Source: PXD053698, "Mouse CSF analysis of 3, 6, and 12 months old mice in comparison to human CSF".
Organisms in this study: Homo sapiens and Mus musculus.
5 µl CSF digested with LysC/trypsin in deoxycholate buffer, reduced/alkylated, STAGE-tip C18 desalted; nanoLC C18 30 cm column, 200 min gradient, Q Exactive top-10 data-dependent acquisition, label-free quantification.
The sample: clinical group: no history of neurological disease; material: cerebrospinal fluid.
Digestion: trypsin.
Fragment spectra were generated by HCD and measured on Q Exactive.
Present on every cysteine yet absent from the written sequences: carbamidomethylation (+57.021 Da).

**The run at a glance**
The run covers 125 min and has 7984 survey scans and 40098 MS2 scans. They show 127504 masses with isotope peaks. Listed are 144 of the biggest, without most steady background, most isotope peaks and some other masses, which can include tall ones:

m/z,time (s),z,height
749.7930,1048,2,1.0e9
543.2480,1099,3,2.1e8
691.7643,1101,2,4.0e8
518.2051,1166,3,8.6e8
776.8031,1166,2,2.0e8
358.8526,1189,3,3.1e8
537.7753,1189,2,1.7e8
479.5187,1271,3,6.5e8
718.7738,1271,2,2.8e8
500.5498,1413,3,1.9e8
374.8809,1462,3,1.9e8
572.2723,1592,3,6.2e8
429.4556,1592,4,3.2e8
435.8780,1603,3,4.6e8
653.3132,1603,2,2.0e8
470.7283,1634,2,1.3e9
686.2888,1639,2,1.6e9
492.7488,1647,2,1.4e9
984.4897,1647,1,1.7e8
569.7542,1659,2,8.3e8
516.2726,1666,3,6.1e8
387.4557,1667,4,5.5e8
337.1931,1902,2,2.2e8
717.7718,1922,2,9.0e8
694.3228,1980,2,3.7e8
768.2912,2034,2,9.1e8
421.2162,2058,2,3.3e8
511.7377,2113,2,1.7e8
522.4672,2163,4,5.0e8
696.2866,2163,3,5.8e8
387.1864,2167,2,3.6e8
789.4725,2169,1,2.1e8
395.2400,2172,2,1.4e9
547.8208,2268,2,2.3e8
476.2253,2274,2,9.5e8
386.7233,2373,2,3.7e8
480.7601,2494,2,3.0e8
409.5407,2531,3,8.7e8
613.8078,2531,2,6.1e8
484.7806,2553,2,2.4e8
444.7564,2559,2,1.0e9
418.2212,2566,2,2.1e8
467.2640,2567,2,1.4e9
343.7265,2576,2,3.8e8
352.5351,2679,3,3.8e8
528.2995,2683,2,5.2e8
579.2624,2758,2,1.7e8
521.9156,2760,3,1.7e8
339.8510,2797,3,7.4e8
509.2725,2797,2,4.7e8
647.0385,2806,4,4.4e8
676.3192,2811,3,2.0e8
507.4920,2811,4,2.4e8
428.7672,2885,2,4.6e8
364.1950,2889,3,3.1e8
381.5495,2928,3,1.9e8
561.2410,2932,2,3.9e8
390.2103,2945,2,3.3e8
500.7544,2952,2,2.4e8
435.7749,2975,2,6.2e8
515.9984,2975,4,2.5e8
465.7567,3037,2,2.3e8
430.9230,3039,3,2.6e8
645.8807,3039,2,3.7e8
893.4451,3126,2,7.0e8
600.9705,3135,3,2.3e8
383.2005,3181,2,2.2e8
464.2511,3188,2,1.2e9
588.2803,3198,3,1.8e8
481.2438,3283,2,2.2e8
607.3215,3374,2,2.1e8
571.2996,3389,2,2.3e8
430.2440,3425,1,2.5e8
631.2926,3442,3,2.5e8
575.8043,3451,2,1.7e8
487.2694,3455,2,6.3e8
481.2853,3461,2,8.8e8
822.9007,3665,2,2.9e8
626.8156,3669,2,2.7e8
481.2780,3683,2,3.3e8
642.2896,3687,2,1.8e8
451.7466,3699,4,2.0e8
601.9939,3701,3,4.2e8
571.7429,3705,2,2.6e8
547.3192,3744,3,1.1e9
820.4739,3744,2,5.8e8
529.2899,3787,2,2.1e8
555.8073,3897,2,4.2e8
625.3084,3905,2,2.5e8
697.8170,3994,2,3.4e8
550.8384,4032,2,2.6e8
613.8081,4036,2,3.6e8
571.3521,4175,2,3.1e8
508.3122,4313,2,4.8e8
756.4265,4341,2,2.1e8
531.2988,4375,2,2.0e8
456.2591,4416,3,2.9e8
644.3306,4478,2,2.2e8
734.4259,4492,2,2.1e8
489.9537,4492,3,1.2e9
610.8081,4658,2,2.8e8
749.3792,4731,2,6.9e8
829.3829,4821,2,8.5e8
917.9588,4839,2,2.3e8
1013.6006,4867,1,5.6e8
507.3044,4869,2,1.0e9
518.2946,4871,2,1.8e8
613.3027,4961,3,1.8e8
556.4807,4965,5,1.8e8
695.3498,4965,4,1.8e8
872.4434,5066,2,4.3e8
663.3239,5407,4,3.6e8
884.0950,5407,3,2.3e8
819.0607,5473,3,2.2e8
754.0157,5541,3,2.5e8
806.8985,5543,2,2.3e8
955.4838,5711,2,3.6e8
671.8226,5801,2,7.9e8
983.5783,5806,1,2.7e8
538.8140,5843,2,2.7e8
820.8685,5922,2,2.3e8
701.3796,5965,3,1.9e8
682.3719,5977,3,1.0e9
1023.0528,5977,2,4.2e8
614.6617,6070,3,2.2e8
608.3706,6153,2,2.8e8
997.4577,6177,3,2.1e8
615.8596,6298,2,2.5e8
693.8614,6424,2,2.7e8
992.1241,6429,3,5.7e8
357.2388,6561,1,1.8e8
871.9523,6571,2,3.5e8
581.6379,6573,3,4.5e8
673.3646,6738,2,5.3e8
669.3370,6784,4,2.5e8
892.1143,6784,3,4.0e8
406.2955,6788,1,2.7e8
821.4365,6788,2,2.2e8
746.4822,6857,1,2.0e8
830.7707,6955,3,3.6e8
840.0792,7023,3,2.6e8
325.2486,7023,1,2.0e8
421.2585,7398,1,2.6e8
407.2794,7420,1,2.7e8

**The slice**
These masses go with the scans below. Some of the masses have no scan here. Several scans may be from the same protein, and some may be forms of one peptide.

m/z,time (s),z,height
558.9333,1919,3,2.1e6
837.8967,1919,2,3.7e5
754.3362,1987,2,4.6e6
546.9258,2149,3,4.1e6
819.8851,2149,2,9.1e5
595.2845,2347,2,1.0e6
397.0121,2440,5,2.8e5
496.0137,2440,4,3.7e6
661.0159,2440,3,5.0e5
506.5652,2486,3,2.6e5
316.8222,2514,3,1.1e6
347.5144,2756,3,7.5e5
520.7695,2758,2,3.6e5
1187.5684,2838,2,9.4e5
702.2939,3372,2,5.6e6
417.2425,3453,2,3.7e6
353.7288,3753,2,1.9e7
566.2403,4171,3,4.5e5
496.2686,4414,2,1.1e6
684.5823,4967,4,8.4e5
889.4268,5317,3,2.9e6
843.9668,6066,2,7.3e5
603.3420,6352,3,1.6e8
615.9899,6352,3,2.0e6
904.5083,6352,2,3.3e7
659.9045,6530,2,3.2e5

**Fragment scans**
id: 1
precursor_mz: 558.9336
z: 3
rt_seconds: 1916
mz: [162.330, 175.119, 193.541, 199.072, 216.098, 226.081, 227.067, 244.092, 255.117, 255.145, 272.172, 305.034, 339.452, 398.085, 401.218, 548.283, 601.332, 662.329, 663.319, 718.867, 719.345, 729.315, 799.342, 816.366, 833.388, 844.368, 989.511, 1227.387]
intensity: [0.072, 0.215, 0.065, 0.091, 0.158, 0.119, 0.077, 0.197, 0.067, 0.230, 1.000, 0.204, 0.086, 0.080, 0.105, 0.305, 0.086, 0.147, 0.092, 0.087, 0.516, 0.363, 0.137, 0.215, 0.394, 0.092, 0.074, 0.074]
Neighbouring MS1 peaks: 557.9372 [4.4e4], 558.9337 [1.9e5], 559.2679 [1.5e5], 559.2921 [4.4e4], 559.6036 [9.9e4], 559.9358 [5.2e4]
Fragment matches: 175.119: y1 +R; 272.172: y2 +P; 401.218: y3 +E; 548.283: y4 +F; 662.329: y5 +N; 719.345: y6 +G; 833.388: y7 +N; 244.092: b2 +NE; 729.315: b6; 255.145: y2-NH3; 816.366: y7-NH3; 226.081: b2-H2O; 227.067: b2-NH3; 216.098: a2
Leading candidate: NENKENINGNFEPR - secure
From: Isoform 3 of Autotaxin (ENPP2, Q13822-3)

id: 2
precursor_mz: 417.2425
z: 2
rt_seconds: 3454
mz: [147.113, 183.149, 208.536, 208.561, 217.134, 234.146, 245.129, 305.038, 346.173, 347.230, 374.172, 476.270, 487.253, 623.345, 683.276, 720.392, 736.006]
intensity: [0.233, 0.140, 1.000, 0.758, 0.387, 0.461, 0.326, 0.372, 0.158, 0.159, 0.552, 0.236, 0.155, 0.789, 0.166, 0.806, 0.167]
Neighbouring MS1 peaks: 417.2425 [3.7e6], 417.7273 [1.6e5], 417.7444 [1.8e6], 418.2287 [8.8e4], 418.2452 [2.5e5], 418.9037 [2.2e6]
Fragment matches: 147.113: y1 +K; 234.146: y2 +S; 347.230: y3 +I; 476.270: y4 +E; 623.345: y5 +F; 720.392: y6 +P; 487.253: b4; 183.149: a2; 217.134: int(PF-CO); 245.129: int(PF); 374.172: int(PFE)
Leading candidate: IPFEISK - secure
From: Beta-mannosidase (MANBA, O00462)

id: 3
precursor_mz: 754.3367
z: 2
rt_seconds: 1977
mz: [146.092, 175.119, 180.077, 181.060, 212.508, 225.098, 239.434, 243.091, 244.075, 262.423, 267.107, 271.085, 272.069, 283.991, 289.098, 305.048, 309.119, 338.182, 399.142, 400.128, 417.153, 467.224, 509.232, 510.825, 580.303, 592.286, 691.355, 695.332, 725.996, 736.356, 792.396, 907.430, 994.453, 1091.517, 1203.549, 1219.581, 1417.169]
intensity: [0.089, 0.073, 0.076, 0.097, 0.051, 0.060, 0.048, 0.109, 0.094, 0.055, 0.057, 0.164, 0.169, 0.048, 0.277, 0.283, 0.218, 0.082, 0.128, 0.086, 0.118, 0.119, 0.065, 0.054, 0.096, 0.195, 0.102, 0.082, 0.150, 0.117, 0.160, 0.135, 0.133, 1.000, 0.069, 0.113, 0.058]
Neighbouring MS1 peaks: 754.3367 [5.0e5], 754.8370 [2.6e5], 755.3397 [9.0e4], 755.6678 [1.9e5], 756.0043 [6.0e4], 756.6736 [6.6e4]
Fragment matches: 175.119: y1 +R; 592.286: y5; 691.355: y6 +V; 792.396: y7 +T; 907.430: y8 +D; 994.453: y9 +S; 1091.517: y10 +P; 1219.581: y11 +Q; 289.098: b2 +QC; 417.153: b3 +Q; 271.085: b2-H2O; 272.069: b2-NH3; 399.142: b3-H2O; 400.128: b3-NH3
Leading candidate: QCQPSDTVCASVR - secure
From: Lymphocyte antigen 6H (LY6H, O94772)

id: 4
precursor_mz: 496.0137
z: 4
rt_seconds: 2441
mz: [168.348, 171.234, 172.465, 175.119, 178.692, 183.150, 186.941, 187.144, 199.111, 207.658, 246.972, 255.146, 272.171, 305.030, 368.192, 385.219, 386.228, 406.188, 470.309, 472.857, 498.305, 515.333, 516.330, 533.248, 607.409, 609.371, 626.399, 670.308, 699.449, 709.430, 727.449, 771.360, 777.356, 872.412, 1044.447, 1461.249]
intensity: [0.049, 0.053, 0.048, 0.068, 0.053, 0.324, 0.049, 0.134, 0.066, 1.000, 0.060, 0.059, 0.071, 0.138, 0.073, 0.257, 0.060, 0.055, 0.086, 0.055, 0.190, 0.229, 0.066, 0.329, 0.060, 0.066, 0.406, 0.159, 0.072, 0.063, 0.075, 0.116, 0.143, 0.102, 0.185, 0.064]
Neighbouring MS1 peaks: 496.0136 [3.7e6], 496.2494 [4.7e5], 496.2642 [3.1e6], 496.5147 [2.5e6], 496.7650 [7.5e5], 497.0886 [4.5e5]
Fragment matches: 175.119: y1 +R; 272.171: y2 +P; 533.248: y4 +TC; 670.308: y5 +H; 771.360: y6 +T; 872.412: y7 +T; 1044.447: y9 +GD; 385.219: b3 +RVE; 498.305: b4 +L; 626.399: b5 +K; 727.449: b6 +T; 255.146: y2-NH3; 368.192: b3-NH3; 609.371: b5-NH3; 709.430: b6-H2O; 470.309: a4; 699.449: a6
Leading candidate: RVELKTPLGDTTHTCPR - secure
From: Immunoglobulin heavy constant gamma 3 (IGHG3, P01860)

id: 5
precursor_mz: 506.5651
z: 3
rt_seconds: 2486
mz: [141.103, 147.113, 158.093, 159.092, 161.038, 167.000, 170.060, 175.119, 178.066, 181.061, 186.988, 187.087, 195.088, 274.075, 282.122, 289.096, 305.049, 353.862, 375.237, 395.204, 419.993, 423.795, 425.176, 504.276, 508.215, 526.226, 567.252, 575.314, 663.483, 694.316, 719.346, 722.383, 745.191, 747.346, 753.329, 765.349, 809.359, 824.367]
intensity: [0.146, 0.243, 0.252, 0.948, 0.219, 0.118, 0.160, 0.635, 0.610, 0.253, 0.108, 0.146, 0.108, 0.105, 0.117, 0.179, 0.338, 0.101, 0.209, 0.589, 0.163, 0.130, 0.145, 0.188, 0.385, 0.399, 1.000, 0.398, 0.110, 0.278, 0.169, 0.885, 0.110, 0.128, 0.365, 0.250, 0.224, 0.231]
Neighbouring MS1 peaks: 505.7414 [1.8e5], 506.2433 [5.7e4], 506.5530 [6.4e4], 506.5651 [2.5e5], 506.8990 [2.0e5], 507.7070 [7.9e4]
Fragment matches: 175.119: y1 +R; 395.204: y3 +GY; 567.252: y5 +GD; 753.329: y6 +W; 824.367: y7 +A; 195.088: b2 +HG; 425.176: b4 +TE; 526.226: b5 +T; 694.316: b7 +PA; 765.349: b8 +A; 158.093: y1-NH3; 508.215: b5-H2O; 747.346: b8-H2O; 159.092: imm W
Leading candidate: HGTETPAAWGDGYR - secure
From: Neuron-specific vesicular protein calcyon (CALY, Q9NYX4)

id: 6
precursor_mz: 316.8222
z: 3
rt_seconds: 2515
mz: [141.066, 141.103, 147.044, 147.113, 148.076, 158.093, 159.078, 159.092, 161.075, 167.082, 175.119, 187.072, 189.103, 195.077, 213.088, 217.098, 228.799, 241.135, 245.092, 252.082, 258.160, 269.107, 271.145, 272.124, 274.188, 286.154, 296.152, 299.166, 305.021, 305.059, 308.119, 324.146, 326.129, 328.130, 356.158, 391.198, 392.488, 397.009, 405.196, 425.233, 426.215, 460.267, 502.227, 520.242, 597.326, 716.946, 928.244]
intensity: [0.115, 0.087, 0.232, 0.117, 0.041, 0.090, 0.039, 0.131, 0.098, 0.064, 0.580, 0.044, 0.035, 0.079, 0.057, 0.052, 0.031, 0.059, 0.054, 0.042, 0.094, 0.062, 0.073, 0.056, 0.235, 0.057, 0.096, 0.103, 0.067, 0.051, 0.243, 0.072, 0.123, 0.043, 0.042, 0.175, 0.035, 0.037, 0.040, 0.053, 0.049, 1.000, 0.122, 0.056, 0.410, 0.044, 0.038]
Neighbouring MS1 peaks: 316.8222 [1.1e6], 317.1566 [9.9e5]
Fragment matches: 175.119: y1 +R; 274.188: y2 +V; 460.267: y3 +W; 597.326: y4 +H; 299.166: y4^2; 158.093: y1-NH3; 258.160: int(WV-CO); 286.154: int(WV); 296.152: int(HW-CO); 324.146: int(HW); 159.092: imm W
Leading candidate: FGM(ox)HWVR - secure
From: IgM heavy chain variable region (K7TGX7, Mus musculus)

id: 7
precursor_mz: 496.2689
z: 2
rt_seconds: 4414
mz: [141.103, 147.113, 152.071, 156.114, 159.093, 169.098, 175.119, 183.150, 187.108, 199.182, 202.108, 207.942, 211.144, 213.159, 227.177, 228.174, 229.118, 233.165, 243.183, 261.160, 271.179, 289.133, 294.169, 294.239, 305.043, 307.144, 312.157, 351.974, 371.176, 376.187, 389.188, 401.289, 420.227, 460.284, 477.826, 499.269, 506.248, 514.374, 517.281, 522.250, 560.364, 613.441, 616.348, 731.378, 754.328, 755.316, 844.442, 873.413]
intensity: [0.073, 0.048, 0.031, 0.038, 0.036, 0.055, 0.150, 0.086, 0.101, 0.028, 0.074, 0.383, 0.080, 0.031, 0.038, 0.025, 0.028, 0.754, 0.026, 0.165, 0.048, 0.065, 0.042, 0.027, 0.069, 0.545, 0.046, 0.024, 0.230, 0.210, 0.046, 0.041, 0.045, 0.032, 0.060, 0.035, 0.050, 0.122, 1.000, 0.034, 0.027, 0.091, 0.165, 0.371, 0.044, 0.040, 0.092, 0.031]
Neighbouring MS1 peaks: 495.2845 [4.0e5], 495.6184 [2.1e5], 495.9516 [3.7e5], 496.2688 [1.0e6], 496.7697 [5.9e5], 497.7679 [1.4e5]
Fragment matches: 147.113: y1 +K; 307.144: y2 +C; 420.227: y3 +L; 517.281: y4 +P; 616.348: y5 +V; 731.378: y6 +D; 261.160: b2 +FL; 376.187: b3 +D; 289.133: y2-H2O; 499.269: y4-H2O; 233.165: a2; 183.150: int(PL-CO); 211.144: int(PL); 229.118: int(LD); 312.157: int(DVP); 371.176: int(PLC)
Leading candidate: FLDVPLCK - secure
From: Folate receptor beta (FOLR2, P14207)

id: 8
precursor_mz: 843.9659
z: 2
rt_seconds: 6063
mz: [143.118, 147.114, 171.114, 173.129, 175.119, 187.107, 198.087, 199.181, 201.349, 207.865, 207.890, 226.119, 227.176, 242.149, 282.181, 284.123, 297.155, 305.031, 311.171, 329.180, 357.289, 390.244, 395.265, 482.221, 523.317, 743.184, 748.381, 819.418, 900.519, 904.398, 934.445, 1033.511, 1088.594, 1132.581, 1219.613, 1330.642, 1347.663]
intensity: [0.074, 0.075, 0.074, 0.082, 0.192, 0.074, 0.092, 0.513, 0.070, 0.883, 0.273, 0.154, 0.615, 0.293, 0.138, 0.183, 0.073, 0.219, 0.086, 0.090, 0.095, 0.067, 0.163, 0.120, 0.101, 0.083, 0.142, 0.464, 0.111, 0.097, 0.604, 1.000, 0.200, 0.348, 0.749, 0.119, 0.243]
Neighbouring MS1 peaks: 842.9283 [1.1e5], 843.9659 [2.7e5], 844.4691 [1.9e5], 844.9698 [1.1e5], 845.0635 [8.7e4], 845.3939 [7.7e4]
Fragment matches: 175.119: y1 +R; 748.381: y6; 819.418: y7 +A; 934.445: y8 +D; 1033.511: y9 +V; 1132.581: y10 +V; 1219.613: y11 +S; 1347.663: y12 +Q; 227.176: b2 +LL; 1330.642: y12-NH3; 199.181: a2; 187.107: int(SV); 242.149: int(LQ); 311.171: int(LQS-H2O); 329.180: int(LQS)
Leading candidate: LLLQSVVDANMNTLR - secure
From: Beta-mannosidase (MANBA, O00462)

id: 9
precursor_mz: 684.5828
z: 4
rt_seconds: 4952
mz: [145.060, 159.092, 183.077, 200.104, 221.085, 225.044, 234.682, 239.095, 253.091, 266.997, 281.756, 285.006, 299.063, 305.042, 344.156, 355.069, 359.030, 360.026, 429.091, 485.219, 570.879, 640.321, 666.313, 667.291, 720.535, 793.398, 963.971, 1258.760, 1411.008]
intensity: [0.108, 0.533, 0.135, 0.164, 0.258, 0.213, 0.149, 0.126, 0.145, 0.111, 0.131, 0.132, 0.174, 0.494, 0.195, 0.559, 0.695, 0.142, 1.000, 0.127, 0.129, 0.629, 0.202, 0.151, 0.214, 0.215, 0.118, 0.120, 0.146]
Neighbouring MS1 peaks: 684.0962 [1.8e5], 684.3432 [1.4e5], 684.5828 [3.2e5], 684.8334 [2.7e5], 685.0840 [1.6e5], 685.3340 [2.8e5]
Fragment matches: no ion series assigned
Leading candidate: none found

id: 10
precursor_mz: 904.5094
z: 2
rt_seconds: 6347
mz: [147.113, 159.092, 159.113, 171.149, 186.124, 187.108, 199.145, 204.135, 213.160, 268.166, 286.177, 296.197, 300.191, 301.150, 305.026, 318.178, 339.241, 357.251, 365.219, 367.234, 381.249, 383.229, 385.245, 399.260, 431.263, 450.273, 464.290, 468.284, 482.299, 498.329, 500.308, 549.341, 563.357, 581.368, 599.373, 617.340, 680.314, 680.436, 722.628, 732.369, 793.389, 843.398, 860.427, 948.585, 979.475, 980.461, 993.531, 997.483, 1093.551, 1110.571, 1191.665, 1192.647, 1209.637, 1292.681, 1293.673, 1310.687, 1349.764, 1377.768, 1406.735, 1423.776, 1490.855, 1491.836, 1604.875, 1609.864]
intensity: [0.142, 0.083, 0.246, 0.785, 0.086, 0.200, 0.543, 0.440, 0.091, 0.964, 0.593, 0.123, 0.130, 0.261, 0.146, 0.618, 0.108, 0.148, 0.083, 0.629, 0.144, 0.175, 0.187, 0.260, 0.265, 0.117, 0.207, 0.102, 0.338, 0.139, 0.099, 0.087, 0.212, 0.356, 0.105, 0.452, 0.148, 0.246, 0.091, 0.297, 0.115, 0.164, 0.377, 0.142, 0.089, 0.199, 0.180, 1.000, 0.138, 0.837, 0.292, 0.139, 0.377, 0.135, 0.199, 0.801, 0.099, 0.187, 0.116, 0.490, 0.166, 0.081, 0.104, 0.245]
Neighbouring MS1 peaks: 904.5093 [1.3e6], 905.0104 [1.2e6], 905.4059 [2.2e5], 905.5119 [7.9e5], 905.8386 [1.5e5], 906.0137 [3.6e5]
Fragment matches: 147.113: y1 +K; 204.135: y2 +G; 318.178: y3 +N; 431.263: y4 +L; 617.340: y5 +W; 732.369: y6 +D; 860.427: y7 +Q; 997.483: y8 +H; 1110.571: y9 +L; 1209.637: y10 +V; 1310.687: y11 +T; 1423.776: y12 +L; 1609.864: y14 +SV; 199.145: b2 +VV; 286.177: b3 +S; 385.245: b4 +V; 498.329: b5 +L; 599.373: b6 +T; 948.585: b9 +VLH; 1191.665: b11 +QD; 1377.768: b12 +W; 1604.875: b14 +LN; 186.124: y2-H2O; 187.108: y2-NH3; 301.150: y3-NH3; 843.398: y7-NH3; 979.475: y8-H2O; 980.461: y8-NH3; 1093.551: y9-NH3; 1292.681: y11-H2O; 1293.673: y11-NH3; 1406.735: y12-NH3; 268.166: b3-H2O; 367.234: b4-H2O; 581.368: b6-H2O; 680.436: b7-H2O; 171.149: a2; 357.251: a4; 1349.764: a12; 213.160: int(VL); 300.191: int(SVL); 399.260: int(VSVL); 159.092: imm W
Leading candidate: VVSVLTVLHQDWLNGK - secure
From: Immunoglobulin gamma-1 heavy chain (P0DOX5) (or a close relative)

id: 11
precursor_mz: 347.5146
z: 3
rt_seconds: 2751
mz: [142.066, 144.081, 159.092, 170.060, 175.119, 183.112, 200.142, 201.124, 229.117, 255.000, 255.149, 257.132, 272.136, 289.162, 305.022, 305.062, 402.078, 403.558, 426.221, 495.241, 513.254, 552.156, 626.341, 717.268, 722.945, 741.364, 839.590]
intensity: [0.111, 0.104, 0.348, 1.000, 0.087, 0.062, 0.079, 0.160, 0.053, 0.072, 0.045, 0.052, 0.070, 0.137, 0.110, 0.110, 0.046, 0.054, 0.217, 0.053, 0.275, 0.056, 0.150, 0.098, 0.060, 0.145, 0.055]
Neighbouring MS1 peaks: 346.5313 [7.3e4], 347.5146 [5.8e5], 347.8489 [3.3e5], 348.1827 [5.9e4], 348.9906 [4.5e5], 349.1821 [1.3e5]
Fragment matches: 175.119: y1 +R; 289.162: y2 +N; 426.221: y3 +H; 513.254: y4 +S; 257.132: y4^2; 626.341: y5 +L; 741.364: y6 +D; 272.136: y2-NH3; 495.241: y4-H2O; 183.112: int(LS-H2O); 201.124: int(LS); 229.117: int(LD); 159.092: imm W
Leading candidate: WLDLSHNR - secure
From: Insulin-like growth factor-binding protein complex acid labile subunit (IGFALS, P35858)

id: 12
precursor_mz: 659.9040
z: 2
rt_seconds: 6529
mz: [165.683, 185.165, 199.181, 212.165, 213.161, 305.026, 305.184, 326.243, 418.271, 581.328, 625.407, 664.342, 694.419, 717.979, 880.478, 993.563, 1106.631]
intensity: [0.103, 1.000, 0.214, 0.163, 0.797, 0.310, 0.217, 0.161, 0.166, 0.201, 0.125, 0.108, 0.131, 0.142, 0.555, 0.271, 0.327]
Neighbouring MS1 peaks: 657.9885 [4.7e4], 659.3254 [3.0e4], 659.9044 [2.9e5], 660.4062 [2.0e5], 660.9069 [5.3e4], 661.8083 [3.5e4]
Fragment matches: 993.563: y8; 1106.631: y9 +L; 213.161: b2 +VL; 326.243: b3 +L; 185.165: a2
Leading candidate: VLLELYIKEAK - uncertain
From: RIKEN cDNA 2410002F23 gene (2410002F23Rik, Q3TE80, Mus musculus), if the peptide is right

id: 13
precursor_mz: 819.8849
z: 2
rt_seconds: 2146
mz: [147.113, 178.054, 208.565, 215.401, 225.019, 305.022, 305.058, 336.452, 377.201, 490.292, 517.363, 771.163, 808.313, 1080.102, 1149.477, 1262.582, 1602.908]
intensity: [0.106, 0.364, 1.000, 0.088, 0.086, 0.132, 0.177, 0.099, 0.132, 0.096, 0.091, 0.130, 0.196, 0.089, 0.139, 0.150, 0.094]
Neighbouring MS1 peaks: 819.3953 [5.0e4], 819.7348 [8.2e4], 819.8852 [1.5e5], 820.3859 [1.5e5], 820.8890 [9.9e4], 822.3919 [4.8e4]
Fragment matches: 147.113: y1 +K; 377.201: y3 +TE; 490.292: y4 +L; 808.313: b6; 1149.477: b9 +NNL; 1262.582: b10 +L
Leading candidate: YERDEDNNLLTEK - probable
From: SPARC (SPARC, P09486)

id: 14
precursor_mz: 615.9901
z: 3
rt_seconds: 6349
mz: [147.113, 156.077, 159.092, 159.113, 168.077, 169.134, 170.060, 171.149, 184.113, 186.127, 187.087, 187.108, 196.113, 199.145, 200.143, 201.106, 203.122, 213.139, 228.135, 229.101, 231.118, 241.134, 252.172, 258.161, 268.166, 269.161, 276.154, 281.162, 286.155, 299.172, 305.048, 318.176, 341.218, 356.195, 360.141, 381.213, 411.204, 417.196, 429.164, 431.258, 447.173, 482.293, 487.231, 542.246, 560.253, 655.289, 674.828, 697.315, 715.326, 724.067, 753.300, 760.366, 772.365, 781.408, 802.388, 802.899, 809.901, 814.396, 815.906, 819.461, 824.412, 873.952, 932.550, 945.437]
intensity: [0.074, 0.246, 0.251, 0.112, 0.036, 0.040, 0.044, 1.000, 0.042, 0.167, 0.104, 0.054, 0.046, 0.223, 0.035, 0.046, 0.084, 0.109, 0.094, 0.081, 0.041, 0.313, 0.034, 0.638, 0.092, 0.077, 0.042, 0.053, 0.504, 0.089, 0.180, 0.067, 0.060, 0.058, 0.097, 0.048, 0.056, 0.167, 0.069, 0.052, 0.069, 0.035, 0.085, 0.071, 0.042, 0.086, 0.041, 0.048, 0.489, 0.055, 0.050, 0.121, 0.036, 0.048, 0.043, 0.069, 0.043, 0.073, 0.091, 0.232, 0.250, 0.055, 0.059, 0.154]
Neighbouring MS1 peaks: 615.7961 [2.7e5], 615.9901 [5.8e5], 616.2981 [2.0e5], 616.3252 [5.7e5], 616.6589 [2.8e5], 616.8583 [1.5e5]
Fragment matches: 147.113: y1 +K; 318.176: y3 +NG; 431.258: y4 +L; 674.828: y11^2; 824.412: y14^2 +SVL; 873.952: y15^2 +V; 199.145: b2 +VV; 187.108: y2-NH3; 753.300: y6-NH3; 815.906: y14-NH3^2; 268.166: b3-H2O; 171.149: a2; 159.092: imm W
Leading candidate: VVSVLTVLHQDWLNGK and a calcium ion in place of two protons (+37.947 Da), position not fixed by the fragments - uncertain
From: Immunoglobulin gamma-1 heavy chain (P0DOX5) (or a close relative), if the peptide is right

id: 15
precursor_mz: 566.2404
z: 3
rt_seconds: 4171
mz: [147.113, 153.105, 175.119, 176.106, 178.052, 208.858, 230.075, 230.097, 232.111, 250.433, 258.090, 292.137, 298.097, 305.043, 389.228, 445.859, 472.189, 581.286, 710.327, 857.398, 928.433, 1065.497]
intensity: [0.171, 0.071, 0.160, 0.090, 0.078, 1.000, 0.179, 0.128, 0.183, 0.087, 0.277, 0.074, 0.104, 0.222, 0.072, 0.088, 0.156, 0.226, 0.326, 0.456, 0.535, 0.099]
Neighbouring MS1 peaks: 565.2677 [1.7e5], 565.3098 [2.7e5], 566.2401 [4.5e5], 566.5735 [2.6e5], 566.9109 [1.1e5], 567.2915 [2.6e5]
Fragment matches: 175.119: y1 +R; 581.286: y4 +FMQ; 710.327: y5 +E; 857.398: y6 +F; 928.433: y7 +A; 1065.497: y8 +H; 258.090: b2 +PC; 472.189: b4 +VD; 230.097: a2; 298.097: int(CH)
Leading candidate: PCVDCHAFEFMQR - secure
From: NELL2-interacting cell ontogeny regulator 1 (Nicol1, Q3UR78, Mus musculus)

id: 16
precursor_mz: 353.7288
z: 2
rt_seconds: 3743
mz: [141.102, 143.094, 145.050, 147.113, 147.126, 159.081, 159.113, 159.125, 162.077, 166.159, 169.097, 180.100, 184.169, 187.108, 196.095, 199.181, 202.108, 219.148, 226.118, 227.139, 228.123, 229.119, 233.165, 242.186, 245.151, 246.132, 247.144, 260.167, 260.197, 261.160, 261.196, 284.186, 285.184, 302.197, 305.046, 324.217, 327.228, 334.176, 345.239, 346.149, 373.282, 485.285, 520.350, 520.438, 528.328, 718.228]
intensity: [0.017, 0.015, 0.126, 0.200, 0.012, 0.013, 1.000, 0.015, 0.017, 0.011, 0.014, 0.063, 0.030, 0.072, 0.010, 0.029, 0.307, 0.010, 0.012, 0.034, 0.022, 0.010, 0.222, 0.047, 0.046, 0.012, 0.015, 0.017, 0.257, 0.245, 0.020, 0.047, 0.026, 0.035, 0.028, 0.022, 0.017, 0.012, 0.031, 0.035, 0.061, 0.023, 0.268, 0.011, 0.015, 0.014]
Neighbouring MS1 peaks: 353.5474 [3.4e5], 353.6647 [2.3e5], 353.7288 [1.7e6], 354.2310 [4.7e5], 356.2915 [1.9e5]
Fragment matches: no ion series assigned
Leading candidate: no reliable match

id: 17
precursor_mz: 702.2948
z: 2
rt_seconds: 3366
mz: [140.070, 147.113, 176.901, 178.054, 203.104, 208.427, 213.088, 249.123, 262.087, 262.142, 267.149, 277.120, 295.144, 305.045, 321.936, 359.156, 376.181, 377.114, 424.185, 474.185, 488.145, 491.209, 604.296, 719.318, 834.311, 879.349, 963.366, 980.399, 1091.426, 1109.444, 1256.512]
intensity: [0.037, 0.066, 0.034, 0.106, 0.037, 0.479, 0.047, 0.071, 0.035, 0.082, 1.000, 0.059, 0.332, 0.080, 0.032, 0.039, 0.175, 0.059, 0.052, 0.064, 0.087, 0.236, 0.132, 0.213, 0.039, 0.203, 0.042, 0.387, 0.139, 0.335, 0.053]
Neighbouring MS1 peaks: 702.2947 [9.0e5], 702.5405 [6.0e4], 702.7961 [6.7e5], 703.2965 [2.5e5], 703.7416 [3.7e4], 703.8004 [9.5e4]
Fragment matches: 147.113: y1 +K; 262.142: y2 +D; 376.181: y3 +N; 491.209: y4 +D; 604.296: y5 +L; 719.318: y6 +D; 879.349: y7 +C; 980.399: y8 +T; 1109.444: y9 +E; 1256.512: y10 +F; 295.144: b2 +FF; 424.185: b3 +E; 359.156: y3-NH3; 474.185: y4-NH3; 963.366: y8-NH3; 1091.426: y9-H2O; 267.149: a2; 249.123: int(FE-CO); 262.087: int(TC); 277.120: int(FE); 377.114: int(TCD)
Leading candidate: FFETCDLDNDK - secure
From: SPARC (SPARC, P09486)

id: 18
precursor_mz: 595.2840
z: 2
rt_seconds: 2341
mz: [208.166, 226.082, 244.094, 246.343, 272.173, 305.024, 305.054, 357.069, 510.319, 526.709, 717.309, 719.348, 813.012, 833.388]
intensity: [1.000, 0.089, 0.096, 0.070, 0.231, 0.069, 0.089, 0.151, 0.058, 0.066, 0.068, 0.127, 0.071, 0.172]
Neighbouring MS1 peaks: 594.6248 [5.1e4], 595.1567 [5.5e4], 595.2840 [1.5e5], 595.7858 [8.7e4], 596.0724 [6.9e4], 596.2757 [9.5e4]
Compared with scan 1, the neutral mass is about 485.23 Da lighter. Recurring here: that scan's y2, y6 and y7. Shifted by that mass: scan 1's b6 to 244.094 (b2 here).
Fragment matches: 272.173: y2 +PR; 719.348: y6; 833.388: y7 +N; 244.094: b2 +EN; 226.082: b2-H2O
Leading candidate: ENINGNFEPR - probable
From: Isoform 3 of Autotaxin (ENPP2, Q13822-3)

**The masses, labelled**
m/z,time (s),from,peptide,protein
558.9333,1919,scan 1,NENKENINGNFEPR,ENPP2
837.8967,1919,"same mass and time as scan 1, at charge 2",NENKENINGNFEPR,ENPP2
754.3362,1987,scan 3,QCQPSDTVCASVR,LY6H
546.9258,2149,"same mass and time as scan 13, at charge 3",YERDEDNNLLTEK,SPARC
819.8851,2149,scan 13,YERDEDNNLLTEK,SPARC
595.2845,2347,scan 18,ENINGNFEPR,ENPP2
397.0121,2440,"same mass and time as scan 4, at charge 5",RVELKTPLGDTTHTCPR,IGHG3
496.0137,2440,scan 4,RVELKTPLGDTTHTCPR,IGHG3
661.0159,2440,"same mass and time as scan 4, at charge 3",RVELKTPLGDTTHTCPR,IGHG3
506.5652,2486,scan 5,HGTETPAAWGDGYR,CALY
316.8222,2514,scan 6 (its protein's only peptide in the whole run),FGM(ox)HWVR,IgM heavy chain variable region (K7TGX7) (rests on one peptide)
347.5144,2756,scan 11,WLDLSHNR,IGFALS
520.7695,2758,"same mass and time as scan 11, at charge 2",WLDLSHNR,IGFALS
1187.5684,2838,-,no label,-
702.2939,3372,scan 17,FFETCDLDNDK,SPARC
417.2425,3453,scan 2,IPFEISK,MANBA
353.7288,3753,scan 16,no label,-
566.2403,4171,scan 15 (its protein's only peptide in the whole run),PCVDCHAFEFMQR,Nicol1 (rests on one peptide)
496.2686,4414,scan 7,FLDVPLCK,FOLR2
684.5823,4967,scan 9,no label,-
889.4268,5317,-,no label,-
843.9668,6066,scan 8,LLLQSVVDANMNTLR,MANBA
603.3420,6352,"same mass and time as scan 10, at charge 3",VVSVLTVLHQDWLNGK,Immunoglobulin gamma-1 heavy chain (P0DOX5) (or a close relative)
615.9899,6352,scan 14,VVSVLTVLHQDWLNGK + a calcium ion in place of two protons (+37.947 Da) (site open) (only a guess),"Immunoglobulin gamma-1 heavy chain (P0DOX5) (or a close relative), if the peptide is right"
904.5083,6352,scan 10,VVSVLTVLHQDWLNGK,Immunoglobulin gamma-1 heavy chain (P0DOX5) (or a close relative)
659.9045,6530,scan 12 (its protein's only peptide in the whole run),VLLELYIKEAK (only a guess),"RIKEN cDNA 2410002F23 gene (Q3TE80), if the peptide is right (rests on one peptide)"

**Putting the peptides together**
- Scans 1 and 18: 2 peptides of Isoform 3 of Autotaxin (ENPP2, Q13822-3). These scans cover residues 604-617 of its 888 residues.
- Scans 2 and 8: 2 peptides of Beta-mannosidase (MANBA, O00462). These scans cover residues 86-92 and 374-388 of its 879 residues.
- Scans 13 and 17: 2 peptides of SPARC (SPARC, P09486). These scans cover residues 179-191 and 269-279 of its 303 residues.